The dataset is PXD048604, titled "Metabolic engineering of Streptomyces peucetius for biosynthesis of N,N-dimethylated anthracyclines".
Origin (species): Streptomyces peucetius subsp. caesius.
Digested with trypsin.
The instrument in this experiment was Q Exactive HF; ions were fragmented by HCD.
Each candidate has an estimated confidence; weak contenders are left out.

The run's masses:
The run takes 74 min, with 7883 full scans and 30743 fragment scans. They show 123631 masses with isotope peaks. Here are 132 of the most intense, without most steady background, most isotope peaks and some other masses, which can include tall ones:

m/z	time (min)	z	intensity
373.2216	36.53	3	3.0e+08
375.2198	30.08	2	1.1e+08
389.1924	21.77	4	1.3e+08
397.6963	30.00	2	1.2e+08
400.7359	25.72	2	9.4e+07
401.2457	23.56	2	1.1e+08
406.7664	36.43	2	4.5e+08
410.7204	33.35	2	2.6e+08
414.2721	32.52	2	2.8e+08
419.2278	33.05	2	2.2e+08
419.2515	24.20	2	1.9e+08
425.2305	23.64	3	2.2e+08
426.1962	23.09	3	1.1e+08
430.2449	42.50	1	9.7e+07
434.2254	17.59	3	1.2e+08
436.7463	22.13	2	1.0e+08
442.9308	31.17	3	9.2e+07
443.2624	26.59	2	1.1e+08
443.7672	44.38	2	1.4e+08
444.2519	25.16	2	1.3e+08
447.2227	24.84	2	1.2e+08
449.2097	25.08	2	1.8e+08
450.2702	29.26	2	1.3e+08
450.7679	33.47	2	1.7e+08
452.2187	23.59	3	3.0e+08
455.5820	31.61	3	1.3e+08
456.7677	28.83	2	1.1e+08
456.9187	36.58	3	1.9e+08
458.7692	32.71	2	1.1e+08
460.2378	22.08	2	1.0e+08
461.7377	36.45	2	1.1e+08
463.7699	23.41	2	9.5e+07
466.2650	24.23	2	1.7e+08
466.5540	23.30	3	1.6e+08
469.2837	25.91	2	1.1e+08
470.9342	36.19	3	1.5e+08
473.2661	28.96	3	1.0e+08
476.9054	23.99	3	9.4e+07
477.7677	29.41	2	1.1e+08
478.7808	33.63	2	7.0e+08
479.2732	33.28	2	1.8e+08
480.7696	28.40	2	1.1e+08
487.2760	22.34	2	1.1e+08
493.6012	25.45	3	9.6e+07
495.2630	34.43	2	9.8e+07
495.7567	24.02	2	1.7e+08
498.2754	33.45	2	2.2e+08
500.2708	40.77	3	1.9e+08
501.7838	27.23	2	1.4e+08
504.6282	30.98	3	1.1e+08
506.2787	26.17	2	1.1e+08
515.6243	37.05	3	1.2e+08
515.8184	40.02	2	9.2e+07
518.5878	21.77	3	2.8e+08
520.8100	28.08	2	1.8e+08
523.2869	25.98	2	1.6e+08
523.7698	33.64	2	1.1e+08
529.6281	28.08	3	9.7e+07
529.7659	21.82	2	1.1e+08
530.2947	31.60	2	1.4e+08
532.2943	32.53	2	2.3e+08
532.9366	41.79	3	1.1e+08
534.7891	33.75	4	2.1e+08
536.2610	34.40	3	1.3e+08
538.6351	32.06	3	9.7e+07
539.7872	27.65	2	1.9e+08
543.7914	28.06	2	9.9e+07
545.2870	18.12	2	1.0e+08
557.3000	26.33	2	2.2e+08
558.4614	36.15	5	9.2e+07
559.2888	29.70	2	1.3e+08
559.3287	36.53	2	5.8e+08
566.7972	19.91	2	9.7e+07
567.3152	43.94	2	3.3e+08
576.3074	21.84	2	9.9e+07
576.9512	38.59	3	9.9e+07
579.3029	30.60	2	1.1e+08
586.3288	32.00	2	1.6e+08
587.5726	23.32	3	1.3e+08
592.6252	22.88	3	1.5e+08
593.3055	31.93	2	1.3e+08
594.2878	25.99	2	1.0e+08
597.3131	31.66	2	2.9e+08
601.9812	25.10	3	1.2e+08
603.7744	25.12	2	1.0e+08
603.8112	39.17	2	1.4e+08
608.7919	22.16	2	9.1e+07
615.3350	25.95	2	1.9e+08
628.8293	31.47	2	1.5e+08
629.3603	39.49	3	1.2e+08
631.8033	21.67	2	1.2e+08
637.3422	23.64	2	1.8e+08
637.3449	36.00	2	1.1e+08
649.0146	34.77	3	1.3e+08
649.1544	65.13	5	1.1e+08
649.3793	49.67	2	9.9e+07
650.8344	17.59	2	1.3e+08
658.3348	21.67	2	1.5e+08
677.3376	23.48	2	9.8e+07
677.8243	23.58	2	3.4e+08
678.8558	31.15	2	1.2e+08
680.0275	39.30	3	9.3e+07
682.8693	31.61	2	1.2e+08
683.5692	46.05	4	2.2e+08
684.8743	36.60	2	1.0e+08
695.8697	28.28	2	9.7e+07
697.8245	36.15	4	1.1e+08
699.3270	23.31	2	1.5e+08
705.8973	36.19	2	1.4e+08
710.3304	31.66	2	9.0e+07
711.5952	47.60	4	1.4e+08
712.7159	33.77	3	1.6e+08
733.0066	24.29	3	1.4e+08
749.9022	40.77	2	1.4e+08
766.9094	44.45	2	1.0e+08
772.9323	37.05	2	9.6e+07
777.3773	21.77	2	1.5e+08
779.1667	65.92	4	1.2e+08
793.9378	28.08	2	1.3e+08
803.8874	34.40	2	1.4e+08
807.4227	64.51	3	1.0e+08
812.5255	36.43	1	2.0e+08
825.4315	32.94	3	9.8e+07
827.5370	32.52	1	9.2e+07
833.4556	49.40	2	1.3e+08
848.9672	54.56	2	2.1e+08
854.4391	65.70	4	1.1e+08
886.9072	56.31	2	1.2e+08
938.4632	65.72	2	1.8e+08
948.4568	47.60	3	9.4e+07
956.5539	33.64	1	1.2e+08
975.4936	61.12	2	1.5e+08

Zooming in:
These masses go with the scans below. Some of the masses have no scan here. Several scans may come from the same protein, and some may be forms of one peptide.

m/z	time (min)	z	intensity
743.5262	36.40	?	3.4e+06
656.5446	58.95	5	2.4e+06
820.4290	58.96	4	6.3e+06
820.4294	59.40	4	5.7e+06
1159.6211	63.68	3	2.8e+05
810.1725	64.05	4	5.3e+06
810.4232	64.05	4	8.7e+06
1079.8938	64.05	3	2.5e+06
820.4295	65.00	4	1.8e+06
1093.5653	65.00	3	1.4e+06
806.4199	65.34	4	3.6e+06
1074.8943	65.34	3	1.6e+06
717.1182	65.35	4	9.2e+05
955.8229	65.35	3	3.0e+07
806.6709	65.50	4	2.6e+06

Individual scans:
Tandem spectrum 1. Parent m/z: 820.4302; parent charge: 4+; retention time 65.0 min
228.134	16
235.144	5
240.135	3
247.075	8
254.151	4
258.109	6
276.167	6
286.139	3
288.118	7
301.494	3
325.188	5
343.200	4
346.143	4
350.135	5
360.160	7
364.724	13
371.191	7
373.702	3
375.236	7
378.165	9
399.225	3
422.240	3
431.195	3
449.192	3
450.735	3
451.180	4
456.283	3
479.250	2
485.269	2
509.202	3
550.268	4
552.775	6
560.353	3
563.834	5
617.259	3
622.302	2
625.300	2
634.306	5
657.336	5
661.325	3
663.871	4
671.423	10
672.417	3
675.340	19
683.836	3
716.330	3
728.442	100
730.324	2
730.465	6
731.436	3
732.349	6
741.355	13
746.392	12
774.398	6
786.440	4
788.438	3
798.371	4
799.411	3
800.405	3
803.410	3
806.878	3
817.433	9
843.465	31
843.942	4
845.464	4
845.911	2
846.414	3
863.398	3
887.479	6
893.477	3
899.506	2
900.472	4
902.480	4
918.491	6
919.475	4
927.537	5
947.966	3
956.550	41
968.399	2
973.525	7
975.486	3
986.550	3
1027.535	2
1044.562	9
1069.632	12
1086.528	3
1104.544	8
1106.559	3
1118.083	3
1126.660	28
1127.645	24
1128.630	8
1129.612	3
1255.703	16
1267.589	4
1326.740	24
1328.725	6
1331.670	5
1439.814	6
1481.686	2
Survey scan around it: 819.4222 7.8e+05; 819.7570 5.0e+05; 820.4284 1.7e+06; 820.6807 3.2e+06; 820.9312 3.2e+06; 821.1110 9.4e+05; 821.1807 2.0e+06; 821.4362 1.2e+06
Peptide: NLPVGHGLNAATGEYVDMIAEGIIDPAK[+57.0215]VTR
Confidence in the match: 0.90
Other candidates: none
Protein: Chaperonin GroEL (groL, A0ABY6I7C9)
Fragment annotation: 276.167 y2 | 375.236 y3 | 560.353 y4 | 728.442 y6 | 364.724 y6++ | 843.465 y7 | 422.240 y7++ | 956.550 y8 | 1069.632 y9 | 1126.660 y10 | 563.834 y10++ | 1255.703 y11 | 1326.740 y12 | 663.871 y12++ | 1439.814 y13 | 1118.083 y20++ | 228.134 b2 | 325.188 b3 | 788.438 b8 | 902.480 b9 | 973.525 b10 | 1044.562 b11 | 1331.670 b14 | 1027.535 b11-NH3 | 845.911 b17-H2O++ | 846.414 b17-NH3++ | 247.075 int DM | 254.151 int PVG | 258.109 int AEG | 288.118 int TGE | 346.143 int VDM | 350.135 int GEY | 360.160 int DMI | 371.191 int IAEG | 378.165 int YVD | 399.225 int GIID | 431.195 int DMIA | 451.180 int TGEY

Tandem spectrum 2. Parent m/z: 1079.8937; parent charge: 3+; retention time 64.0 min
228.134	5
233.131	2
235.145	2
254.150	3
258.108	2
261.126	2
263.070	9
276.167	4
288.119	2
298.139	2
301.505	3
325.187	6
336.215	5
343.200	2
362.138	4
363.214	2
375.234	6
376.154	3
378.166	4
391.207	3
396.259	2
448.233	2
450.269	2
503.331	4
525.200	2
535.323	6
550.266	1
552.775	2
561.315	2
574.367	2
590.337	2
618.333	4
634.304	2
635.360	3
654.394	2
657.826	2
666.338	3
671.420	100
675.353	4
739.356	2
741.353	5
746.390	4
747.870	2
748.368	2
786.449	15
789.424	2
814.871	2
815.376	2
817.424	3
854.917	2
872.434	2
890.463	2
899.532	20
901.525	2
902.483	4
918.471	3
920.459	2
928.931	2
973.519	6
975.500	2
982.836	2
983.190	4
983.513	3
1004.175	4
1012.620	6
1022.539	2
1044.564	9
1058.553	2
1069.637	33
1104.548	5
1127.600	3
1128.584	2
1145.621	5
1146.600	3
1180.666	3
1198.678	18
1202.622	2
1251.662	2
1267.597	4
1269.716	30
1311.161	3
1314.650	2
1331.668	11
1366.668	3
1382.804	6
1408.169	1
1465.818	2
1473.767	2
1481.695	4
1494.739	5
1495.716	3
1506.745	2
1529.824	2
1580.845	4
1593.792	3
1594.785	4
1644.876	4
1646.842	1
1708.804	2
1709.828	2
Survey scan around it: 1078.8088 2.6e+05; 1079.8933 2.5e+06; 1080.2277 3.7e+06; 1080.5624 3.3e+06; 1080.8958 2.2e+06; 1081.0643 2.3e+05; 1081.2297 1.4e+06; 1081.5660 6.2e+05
Relative to scan 1, the neutral mass is about 41.03 Da lighter. Recurring here: scan 1's b2, b3, b9, b10, b11, b14, y2 and y3.
Peptide: NLPVGHGLNAATGEYVDM[+15.9949]IAEGIIDPAKVTR
Confidence in the match: 0.99
Other candidates: none
Protein: Chaperonin GroEL (groL, A0ABY6I7C9)
Fragment annotation: 276.167 y2 | 375.234 y3 | 503.331 y4 | 574.367 y5 | 671.420 y6 | 336.215 y6++ | 786.449 y7 | 899.532 y8 | 450.269 y8++ | 1012.620 y9 | 1069.637 y10 | 535.323 y10++ | 1198.678 y11 | 1269.716 y12 | 635.360 y12++ | 1382.804 y13 | 1529.824 y14 | 1644.876 y15 | 1004.175 y29+++ | 228.134 b2 | 325.187 b3 | 618.333 b6 | 675.353 b7 | 902.483 b9 | 973.519 b10 | 1044.564 b11 | 1145.621 b12 | 1202.622 b13 | 1331.668 b14 | 666.338 b14++ | 1494.739 b15 | 747.870 b15++ | 1593.792 b16 | 1708.804 b17 | 854.917 b17++ | 654.394 y6-NH3 | 1180.666 y11-H2O | 1127.600 b12-H2O | 1128.584 b12-NH3 | 1314.650 b14-NH3 | 657.826 b14-NH3++ | 739.356 b15-NH3++ | 590.337 a6 | 1058.553 prec-CH4SO+++ | 233.131 int M[+15.9949]I-CO | 254.150 int PVG | 258.108 int AEG | 261.126 int M[+15.9949]I | 263.070 int DM[+15.9949] | 288.119 int TGE | 362.138 int VDM[+15.9949] | 376.154 int DM[+15.9949]I | 378.166 int YVD | 391.207 int PVGH | 396.259 int PAKV | 448.233 int PVGHG | 525.200 int YVDM[+15.9949] | 561.315 int PVGHGL | 748.368 b15++ 13C | 1594.785 b16 13C

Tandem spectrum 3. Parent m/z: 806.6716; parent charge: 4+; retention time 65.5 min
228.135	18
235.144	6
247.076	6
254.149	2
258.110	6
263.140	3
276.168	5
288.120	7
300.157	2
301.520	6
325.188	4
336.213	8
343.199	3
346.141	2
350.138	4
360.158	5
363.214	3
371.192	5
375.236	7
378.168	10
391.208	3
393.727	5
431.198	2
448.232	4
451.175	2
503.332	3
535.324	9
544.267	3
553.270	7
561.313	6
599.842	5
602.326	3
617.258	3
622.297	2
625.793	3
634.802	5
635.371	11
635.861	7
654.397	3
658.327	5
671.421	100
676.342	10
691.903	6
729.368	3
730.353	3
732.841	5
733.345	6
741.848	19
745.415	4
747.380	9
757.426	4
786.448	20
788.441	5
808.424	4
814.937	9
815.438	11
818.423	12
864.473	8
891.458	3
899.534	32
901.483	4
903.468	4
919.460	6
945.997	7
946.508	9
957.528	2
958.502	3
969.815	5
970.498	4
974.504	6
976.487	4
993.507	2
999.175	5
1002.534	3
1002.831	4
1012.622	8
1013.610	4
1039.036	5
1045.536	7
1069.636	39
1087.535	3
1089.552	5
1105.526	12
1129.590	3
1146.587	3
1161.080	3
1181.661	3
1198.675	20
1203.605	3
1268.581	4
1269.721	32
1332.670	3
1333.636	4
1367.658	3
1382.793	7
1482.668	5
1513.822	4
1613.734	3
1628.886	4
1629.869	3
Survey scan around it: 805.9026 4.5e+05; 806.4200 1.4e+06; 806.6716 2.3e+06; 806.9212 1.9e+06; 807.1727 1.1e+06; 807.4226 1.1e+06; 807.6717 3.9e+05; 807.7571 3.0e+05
Peptide: NLPVGHGLN[+0.9840]AATGEYVDMIAEGIIDPAKVTR at M+1
Confidence in the match: 0.90
Other candidates: none
Protein: Chaperonin GroEL (groL, A0ABY6I7C9)
Fragment annotation: 276.168 y2 | 375.236 y3 | 503.332 y4 | 671.421 y6 | 336.213 y6++ | 786.448 y7 | 393.727 y7++ | 899.534 y8 | 1012.622 y9 | 1069.636 y10 | 535.324 y10++ | 1198.675 y11 | 599.842 y11++ | 1269.721 y12 | 635.371 y12++ | 1382.793 y13 | 691.903 y13++ | 1513.822 y14 | 757.426 y14++ | 1628.886 y15 | 814.937 y15++ | 864.473 y16++ | 945.997 y17++ | 1039.036 y19++ | 1089.552 y20++ | 999.175 y29+++ | 228.135 b2 | 325.188 b3 | 788.441 b8 | 903.468 b9 | 974.504 b10 | 1045.536 b11 | 1146.587 b12 | 1203.605 b13 | 1332.670 b14 | 654.397 y6-NH3 | 1181.661 y11-NH3 | 658.327 b7-NH3 | 946.508 a10 | 235.144 int YV-CO | 247.076 int DM | 254.149 int PVG | 258.110 int N[+0.9840]AA | 263.140 int YV | 288.120 int TGE | 300.157 int LN[+0.9840]A | 346.141 int VDM | 360.158 int DMI | 371.192 int LN[+0.9840]AA | 378.168 int YVD | 391.208 int PVGH | 431.198 int DMIA | 448.232 int PVGHG | 561.313 int PVGHGL | 815.438 y15++ 13C

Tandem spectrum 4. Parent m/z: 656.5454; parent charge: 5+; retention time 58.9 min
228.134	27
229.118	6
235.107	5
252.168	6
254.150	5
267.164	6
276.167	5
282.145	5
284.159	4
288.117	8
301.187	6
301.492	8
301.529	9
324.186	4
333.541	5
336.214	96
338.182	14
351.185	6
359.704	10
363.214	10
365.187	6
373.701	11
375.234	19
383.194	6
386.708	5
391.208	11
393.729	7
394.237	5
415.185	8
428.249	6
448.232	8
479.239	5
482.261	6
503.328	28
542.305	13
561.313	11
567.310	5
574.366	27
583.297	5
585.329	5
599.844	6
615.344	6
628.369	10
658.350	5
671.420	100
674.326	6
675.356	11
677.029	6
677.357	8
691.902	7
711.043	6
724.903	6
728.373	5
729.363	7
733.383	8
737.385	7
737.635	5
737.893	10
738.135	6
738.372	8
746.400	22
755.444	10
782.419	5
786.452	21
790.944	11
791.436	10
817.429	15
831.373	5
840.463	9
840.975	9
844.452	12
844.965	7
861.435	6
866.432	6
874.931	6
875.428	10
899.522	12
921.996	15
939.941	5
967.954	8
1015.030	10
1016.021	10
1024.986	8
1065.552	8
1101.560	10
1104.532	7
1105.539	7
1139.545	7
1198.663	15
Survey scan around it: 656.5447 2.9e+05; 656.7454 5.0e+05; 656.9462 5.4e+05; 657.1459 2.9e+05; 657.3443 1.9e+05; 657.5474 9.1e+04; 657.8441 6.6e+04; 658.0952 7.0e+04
Peptide: NLPVGH[+57.0215]GLNAATGEYVDMIAEGIIDPAKVTR
Confidence in the match: 0.10
Other candidates: [+57.0215]-NLPVGHGLNAATGEYVDMIAEGIIDPAKVTR, probability 0.10; NLPVGHGLNAATGEYVDM[+57.0215]IAEGIIDPAKVTR, probability 0.05; NLPVGHGLNAATGE[+57.0215]YVDMIAEGIIDPAKVTR, probability 0.05
Same sequence; the site is what is uncertain.
Protein: Chaperonin GroEL (groL, A0ABY6I7C9), if the peptide is right
Fragment annotation for the leading candidate: 276.167 y2 | 375.234 y3 | 503.328 y4 | 252.168 y4++ | 574.366 y5 | 671.420 y6 | 336.214 y6++ | 786.452 y7 | 393.729 y7++ | 899.522 y8 | 1198.663 y11 | 599.844 y11++ | 691.902 y13++ | 228.134 b2 | 675.356 b6 | 338.182 b6++ | 1105.539 b21++ | 939.941 b18-H2O++ | 229.118 int ID | 254.150 int PVG | 288.117 int TGE | 448.232 int PVGH[+57.0215] | 479.239 int H[+57.0215]GLN

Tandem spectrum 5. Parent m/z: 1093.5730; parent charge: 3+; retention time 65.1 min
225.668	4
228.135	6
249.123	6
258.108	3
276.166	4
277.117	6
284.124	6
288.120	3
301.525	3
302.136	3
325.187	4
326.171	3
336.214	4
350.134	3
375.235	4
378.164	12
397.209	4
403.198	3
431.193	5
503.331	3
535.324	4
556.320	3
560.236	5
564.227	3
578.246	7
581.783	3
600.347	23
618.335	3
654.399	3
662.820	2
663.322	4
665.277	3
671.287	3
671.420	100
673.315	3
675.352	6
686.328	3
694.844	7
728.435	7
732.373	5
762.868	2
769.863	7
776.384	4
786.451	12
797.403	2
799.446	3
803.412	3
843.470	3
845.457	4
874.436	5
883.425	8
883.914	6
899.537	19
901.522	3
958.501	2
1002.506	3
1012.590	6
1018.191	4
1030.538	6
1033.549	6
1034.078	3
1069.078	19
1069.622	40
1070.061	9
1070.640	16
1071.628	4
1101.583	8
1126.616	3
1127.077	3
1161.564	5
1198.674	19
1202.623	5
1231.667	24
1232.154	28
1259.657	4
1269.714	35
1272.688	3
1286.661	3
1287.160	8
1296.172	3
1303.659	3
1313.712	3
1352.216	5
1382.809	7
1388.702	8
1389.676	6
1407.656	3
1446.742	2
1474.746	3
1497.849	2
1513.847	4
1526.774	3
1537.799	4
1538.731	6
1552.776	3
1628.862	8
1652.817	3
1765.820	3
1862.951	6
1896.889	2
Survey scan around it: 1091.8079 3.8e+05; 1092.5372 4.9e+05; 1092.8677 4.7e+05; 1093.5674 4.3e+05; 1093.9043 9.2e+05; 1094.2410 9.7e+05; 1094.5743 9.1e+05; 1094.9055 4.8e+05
The same neutral mass as scan 1, at another charge and at about the same time. A modification may sit on another residue here, which would move the fragments between the two sites. Shared peaks include scan 1's b2, b3, y2 and y3.
Peptide: NLPVGH[+57.0215]GLNAATGEYVDMIAEGIIDPAKVTR
Confidence in the match: 0.65
Other candidates: none
Protein: Chaperonin GroEL (groL, A0ABY6I7C9), if the peptide is right
Fragment annotation: 276.166 y2 | 375.235 y3 | 503.331 y4 | 671.420 y6 | 336.214 y6++ | 786.451 y7 | 899.537 y8 | 1069.622 y10 | 535.324 y10++ | 1198.674 y11 | 1269.714 y12 | 1382.809 y13 | 1513.847 y14 | 1628.862 y15 | 228.135 b2 | 325.187 b3 | 675.352 b6 | 732.373 b7 | 845.457 b8 | 1030.538 b10 | 1101.583 b11 | 1202.623 b12 | 1259.657 b13 | 1388.702 b14 | 694.844 b14++ | 776.384 b15++ | 1765.820 b17 | 883.425 b17++ | 1896.889 b18 | 1552.776 b30++ | 654.399 y6-NH3 | 686.328 b14-NH3++ | 874.436 b17-H2O++ | 258.108 int AEG | 284.124 int DPA | 288.120 int TGE | 326.171 int IDP | 350.134 int GEY | 378.164 int YVD | 397.209 int IDPA | 431.193 int DMIA | 618.335 int PVGH[+57.0215]GL

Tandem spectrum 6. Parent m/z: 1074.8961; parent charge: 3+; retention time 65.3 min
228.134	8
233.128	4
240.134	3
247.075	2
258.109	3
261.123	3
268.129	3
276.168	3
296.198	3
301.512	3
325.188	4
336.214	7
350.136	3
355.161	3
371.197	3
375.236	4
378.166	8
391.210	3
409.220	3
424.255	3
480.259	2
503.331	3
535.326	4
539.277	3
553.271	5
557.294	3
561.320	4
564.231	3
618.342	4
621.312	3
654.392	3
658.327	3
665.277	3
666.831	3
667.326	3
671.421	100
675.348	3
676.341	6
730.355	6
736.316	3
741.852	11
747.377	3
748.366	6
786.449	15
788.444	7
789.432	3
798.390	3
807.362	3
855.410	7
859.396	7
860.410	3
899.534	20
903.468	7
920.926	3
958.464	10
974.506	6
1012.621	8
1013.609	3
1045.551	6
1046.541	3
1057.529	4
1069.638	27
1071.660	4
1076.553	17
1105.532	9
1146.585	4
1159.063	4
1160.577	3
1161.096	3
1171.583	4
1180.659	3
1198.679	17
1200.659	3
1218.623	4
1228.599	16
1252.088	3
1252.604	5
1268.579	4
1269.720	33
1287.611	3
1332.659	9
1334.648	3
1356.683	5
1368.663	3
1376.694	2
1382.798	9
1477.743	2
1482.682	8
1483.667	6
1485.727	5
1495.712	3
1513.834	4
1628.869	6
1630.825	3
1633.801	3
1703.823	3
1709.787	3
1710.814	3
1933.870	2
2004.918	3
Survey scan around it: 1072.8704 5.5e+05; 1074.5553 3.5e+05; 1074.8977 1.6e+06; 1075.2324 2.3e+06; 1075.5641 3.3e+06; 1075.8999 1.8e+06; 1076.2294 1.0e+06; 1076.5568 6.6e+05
Against scan 1, the neutral mass is about 56.03 Da lighter. The peaks in common include scan 1's b2, b3, b8, y2 and y3.
Peptide: NLPVGHGLN[+0.9840]AATGEYVDMIAEGIIDPAKVTR
Confidence in the match: 0.85
Other candidates: none
Protein: Chaperonin GroEL (groL, A0ABY6I7C9)
Fragment annotation: 276.168 y2 | 375.236 y3 | 503.331 y4 | 671.421 y6 | 336.214 y6++ | 786.449 y7 | 899.534 y8 | 1012.621 y9 | 1069.638 y10 | 535.326 y10++ | 1198.679 y11 | 1269.720 y12 | 1382.798 y13 | 1513.834 y14 | 1628.869 y15 | 228.134 b2 | 325.188 b3 | 424.255 b4 | 618.342 b6 | 788.444 b8 | 903.468 b9 | 974.506 b10 | 1045.551 b11 | 1146.585 b12 | 1332.659 b14 | 666.831 b14++ | 1495.712 b15 | 748.366 b15++ | 855.410 b17++ | 920.926 b18++ | 654.392 y6-NH3 | 1180.659 y11-H2O | 658.327 b7-NH3 | 247.075 int DM | 258.109 int N[+0.9840]AA | 350.136 int GEY | 378.166 int YVD | 391.210 int PVGH | 667.326 b14++ 13C

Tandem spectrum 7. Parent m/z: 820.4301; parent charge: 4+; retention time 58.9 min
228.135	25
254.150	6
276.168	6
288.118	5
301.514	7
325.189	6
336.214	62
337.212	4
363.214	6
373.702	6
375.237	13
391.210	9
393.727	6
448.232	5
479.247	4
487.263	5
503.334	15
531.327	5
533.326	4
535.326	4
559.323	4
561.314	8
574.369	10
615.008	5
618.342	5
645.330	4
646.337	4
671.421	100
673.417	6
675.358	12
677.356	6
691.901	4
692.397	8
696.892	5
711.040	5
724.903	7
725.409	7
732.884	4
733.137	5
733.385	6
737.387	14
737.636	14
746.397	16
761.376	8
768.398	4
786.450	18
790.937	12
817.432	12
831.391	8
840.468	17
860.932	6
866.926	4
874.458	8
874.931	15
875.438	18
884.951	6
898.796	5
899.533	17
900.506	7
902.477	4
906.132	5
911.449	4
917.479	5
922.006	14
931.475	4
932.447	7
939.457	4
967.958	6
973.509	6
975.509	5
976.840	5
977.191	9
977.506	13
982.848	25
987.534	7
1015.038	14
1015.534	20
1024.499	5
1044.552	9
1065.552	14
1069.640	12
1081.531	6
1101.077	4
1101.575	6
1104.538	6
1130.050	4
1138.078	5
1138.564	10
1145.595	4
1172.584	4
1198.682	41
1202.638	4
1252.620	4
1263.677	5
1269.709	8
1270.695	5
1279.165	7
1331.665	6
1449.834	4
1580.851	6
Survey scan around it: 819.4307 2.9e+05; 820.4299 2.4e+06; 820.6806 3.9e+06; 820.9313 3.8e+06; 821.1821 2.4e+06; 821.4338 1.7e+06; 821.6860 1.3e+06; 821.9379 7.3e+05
Peptide: not identified

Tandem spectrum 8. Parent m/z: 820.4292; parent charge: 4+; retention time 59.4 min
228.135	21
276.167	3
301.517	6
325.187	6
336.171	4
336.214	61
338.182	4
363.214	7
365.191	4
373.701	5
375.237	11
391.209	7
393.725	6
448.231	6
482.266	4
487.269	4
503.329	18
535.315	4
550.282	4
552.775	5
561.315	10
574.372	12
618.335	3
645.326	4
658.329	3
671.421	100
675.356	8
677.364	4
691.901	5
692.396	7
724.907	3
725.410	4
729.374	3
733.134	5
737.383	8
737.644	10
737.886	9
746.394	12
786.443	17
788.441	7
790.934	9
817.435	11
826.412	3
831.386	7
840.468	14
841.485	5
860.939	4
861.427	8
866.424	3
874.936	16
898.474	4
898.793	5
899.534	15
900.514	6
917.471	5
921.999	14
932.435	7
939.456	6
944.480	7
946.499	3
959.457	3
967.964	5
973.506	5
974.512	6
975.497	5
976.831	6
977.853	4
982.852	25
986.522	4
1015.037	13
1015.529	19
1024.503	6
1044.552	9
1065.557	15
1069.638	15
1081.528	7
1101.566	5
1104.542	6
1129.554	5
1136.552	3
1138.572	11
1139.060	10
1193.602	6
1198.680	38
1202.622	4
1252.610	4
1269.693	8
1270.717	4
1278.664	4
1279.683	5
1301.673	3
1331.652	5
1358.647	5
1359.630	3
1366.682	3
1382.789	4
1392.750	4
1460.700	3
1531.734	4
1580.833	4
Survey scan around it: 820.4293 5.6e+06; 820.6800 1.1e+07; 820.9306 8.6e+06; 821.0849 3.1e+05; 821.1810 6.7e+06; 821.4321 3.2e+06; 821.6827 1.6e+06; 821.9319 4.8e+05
Peptide: no peptide assigned

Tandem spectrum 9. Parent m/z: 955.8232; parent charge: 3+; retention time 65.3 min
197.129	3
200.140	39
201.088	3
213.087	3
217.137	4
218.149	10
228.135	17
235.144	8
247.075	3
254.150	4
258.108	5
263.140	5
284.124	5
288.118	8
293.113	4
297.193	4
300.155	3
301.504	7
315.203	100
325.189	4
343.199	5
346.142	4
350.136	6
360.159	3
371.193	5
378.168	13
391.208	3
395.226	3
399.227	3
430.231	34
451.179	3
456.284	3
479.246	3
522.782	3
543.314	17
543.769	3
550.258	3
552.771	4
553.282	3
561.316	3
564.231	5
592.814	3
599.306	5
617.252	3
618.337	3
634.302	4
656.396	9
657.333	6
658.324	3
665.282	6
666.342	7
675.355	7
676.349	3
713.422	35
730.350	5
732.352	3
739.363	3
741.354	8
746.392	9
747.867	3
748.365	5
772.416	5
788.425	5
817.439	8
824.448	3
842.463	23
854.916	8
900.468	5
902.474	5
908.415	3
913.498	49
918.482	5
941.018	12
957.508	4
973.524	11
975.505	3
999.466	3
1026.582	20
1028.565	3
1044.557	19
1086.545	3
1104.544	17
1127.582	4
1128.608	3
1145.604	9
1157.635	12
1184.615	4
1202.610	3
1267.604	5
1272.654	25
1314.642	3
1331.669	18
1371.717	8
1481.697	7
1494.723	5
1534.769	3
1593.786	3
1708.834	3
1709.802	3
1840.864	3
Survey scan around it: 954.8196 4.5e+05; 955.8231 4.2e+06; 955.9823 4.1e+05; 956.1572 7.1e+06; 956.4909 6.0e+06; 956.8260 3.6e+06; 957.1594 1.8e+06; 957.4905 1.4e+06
Compared with scan 1, this peptide measures about 413.24 Da lighter. Recurring here: scan 1's b2, b3, b9, b10, b11 and b14. Shifted by that mass: that scan's y6 to 315.203 (y3 here), y7 to 430.231 (y4 here), y8 to 543.314 (y5 here), y9 to 656.396 (y6 here), y10 to 713.422 (y7 here).
Peptide: NLPVGHGLNAATGEYVDMIAEGIIDPAK
Confidence in the match: 0.99
Other candidates: none
Protein: Chaperonin GroEL (groL, A0ABY6I7C9)
Fragment annotation: 218.149 y2 | 315.203 y3 | 430.231 y4 | 543.314 y5 | 656.396 y6 | 713.422 y7 | 842.463 y8 | 913.498 y9 | 1026.582 y10 | 1157.635 y11 | 1272.654 y12 | 1371.717 y13 | 1534.769 y14 | 228.135 b2 | 325.189 b3 | 618.337 b6 | 675.355 b7 | 902.474 b9 | 973.524 b10 | 1044.557 b11 | 522.782 b11++ | 1145.604 b12 | 1202.610 b13 | 1331.669 b14 | 666.342 b14++ | 1494.723 b15 | 747.867 b15++ | 1593.786 b16 | 1708.834 b17 | 854.916 b17++ | 824.448 y8-H2O | 658.324 b7-NH3 | 1127.582 b12-H2O | 1184.615 b13-H2O | 592.814 b13-H2O++ | 1314.642 b14-NH3 | 657.333 b14-H2O++ | 739.363 b15-NH3++ | 1267.604 b25-NH3++ | 200.140 a2 | 297.193 a3 | 197.129 int PV | 201.088 int AE | 213.087 int DP | 235.144 int YV-CO | 247.075 int DM | 254.150 int PVG | 258.108 int AEG | 263.140 int YV | 284.124 int DPA | 288.118 int TGE | 293.113 int EY | 300.155 int EGI | 346.142 int VDM | 350.136 int GEY | 360.159 int DMI | 371.193 int IAEG | 378.168 int YVD | 391.208 int PVGH | 451.179 int TGEY | 561.316 int PVGHGL | 748.365 b15++ 13C

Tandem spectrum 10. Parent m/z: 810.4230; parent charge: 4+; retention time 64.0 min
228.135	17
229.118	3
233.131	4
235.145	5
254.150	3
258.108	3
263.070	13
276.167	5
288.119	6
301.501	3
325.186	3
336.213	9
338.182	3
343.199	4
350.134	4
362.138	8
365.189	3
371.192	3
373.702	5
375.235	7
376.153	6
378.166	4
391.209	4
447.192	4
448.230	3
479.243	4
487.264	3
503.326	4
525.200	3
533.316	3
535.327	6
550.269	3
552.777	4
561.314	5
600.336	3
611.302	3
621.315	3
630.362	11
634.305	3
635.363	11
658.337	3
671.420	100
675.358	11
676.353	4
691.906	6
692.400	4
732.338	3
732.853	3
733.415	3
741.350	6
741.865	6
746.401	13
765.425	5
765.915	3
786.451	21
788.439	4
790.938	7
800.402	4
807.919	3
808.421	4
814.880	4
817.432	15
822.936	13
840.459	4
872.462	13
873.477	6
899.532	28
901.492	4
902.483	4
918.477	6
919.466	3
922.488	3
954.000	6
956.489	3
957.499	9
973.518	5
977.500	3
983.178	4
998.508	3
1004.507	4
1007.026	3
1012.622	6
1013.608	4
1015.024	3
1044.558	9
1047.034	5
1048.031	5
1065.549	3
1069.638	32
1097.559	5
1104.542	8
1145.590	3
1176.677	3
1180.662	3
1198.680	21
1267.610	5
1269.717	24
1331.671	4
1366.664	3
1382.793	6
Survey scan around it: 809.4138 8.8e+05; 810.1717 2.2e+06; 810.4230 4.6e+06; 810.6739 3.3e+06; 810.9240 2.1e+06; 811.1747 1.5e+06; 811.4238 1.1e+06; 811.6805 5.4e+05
Peptide: NLPVGHGLNAATGEYVDM[+15.9949]IAEGIIDPAKVTR at M+1
Confidence in the match: 0.99
Other candidates: none
Protein: Chaperonin GroEL (groL, A0ABY6I7C9)
Fragment annotation: 276.167 y2 | 375.235 y3 | 503.326 y4 | 671.420 y6 | 336.213 y6++ | 786.451 y7 | 899.532 y8 | 1012.622 y9 | 1069.638 y10 | 535.327 y10++ | 1198.680 y11 | 1269.717 y12 | 635.363 y12++ | 1382.793 y13 | 691.906 y13++ | 765.425 y14++ | 822.936 y15++ | 872.462 y16++ | 954.000 y17++ | 1047.034 y19++ | 1097.559 y20++ | 228.135 b2 | 325.186 b3 | 675.358 b7 | 338.182 b7++ | 788.439 b8 | 902.483 b9 | 973.518 b10 | 487.264 b10++ | 1044.558 b11 | 1331.671 b14 | 1180.662 y11-H2O | 790.938 y15-CH4SO++ | 658.337 b7-NH3 | 956.489 b10-NH3 | 229.118 int ID | 254.150 int PVG | 258.108 int AEG | 263.070 int DM[+15.9949] | 288.119 int TGE | 350.134 int GEY | 362.138 int VDM[+15.9949] | 371.192 int IAEG | 376.153 int DM[+15.9949]I | 378.166 int YVD | 391.209 int PVGH | 447.192 int DM[+15.9949]IA | 448.230 int PVGHG | 525.200 int YVDM[+15.9949] | 561.314 int PVGHGL | 957.499 b10-NH3 13C

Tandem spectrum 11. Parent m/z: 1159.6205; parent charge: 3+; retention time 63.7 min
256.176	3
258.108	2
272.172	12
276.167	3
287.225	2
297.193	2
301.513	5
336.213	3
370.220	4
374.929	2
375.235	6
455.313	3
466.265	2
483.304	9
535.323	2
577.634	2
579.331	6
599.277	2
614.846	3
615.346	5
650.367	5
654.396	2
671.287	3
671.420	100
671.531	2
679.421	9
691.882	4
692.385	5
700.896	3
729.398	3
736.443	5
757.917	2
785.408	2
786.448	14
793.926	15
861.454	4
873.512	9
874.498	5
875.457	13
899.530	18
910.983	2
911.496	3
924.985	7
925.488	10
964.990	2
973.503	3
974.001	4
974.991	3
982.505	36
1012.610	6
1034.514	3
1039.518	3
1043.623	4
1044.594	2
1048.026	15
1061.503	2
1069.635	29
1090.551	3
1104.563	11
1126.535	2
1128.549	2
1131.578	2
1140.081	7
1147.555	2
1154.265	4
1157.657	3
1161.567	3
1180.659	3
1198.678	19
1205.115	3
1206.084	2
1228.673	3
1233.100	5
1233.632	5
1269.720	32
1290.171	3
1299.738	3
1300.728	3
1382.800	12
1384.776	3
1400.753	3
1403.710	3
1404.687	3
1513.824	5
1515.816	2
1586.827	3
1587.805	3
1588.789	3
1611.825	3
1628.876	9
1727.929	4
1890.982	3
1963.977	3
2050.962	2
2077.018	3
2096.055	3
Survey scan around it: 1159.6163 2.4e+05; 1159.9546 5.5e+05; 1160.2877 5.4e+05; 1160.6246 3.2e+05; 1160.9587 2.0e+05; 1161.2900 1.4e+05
Against scan 2, this peptide measures about 239.18 Da heavier. Recurring here: that scan's y7, y8, y9, y10, y10++, y11, y12 and y13.
Peptide: VRNLPVGHGLNAATGEYVDMIAEGIIDPAKVTR
Confidence in the match: 0.99
Other candidates: none
Protein: Chaperonin GroEL (groL, A0ABY6I7C9)
Fragment annotation: 276.167 y2 | 375.235 y3 | 671.420 y6 | 336.213 y6++ | 786.448 y7 | 899.530 y8 | 1012.610 y9 | 1069.635 y10 | 535.323 y10++ | 1198.678 y11 | 1269.720 y12 | 1382.800 y13 | 1513.824 y14 | 1628.876 y15 | 1727.929 y16 | 1890.982 y17 | 256.176 b2 | 370.220 b3 | 483.304 b4 | 679.421 b6 | 736.443 b7 | 873.512 b8 | 1043.623 b10 | 1157.657 b11 | 579.331 b11++ | 1228.673 b12 | 614.846 b12++ | 1299.738 b13 | 650.367 b13++ | 1400.753 b14 | 700.896 b14++ | 729.398 b15++ | 1586.827 b16 | 793.926 b16++ | 875.457 b17++ | 924.985 b18++ | 1963.977 b19 | 982.505 b19++ | 1048.026 b20++ | 1104.563 b21++ | 1140.081 b22++ | 1233.100 b24++ | 1403.710 b27++ | 654.396 y6-NH3 | 1180.659 y11-H2O | 1611.825 y15-NH3 | 691.882 b14-H2O++ | 692.385 b14-NH3++ | 785.408 b16-NH3++ | 973.503 b19-H2O++ | 974.001 b19-NH3++ | 2077.018 b20-H2O | 1039.518 b20-NH3++ | 1131.578 b22-NH3++ | 258.108 int AEG | 297.193 int PAK | 615.346 b12++ 13C | 925.488 b18++ 13C

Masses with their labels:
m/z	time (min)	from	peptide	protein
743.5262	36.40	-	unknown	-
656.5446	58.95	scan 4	NLPVGH[+57.0215]GLNAATGEYVDMIAEGIIDPAKVTR (only a guess)	groL, if the peptide is right
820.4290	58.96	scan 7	unknown	-
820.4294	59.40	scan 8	unknown	-
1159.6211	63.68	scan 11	VRNLPVGHGLNAATGEYVDMIAEGIIDPAKVTR	groL
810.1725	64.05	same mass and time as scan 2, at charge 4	NLPVGHGLNAATGEYVDM[+15.9949]IAEGIIDPAKVTR	groL
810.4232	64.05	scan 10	NLPVGHGLNAATGEYVDM[+15.9949]IAEGIIDPAKVTR at M+1	groL
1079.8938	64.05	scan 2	NLPVGHGLNAATGEYVDM[+15.9949]IAEGIIDPAKVTR	groL
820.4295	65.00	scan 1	NLPVGHGLNAATGEYVDMIAEGIIDPAK[+57.0215]VTR	groL
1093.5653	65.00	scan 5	NLPVGH[+57.0215]GLNAATGEYVDMIAEGIIDPAKVTR (uncertain)	groL, if the peptide is right
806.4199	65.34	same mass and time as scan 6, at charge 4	NLPVGHGLN[+0.9840]AATGEYVDMIAEGIIDPAKVTR	groL
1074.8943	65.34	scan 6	NLPVGHGLN[+0.9840]AATGEYVDMIAEGIIDPAKVTR	groL
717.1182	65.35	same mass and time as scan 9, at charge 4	NLPVGHGLNAATGEYVDMIAEGIIDPAK	groL
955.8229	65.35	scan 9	NLPVGHGLNAATGEYVDMIAEGIIDPAK	groL
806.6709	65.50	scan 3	NLPVGHGLN[+0.9840]AATGEYVDMIAEGIIDPAKVTR at M+1	groL

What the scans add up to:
- Scans 1, 2, 3, 6, 9, 10 and 11: 3 peptides of Chaperonin GroEL (groL, A0ABY6I7C9). These scans cover residues 466-498 of its 540 residues. Scans 4 and 5 may belong here too.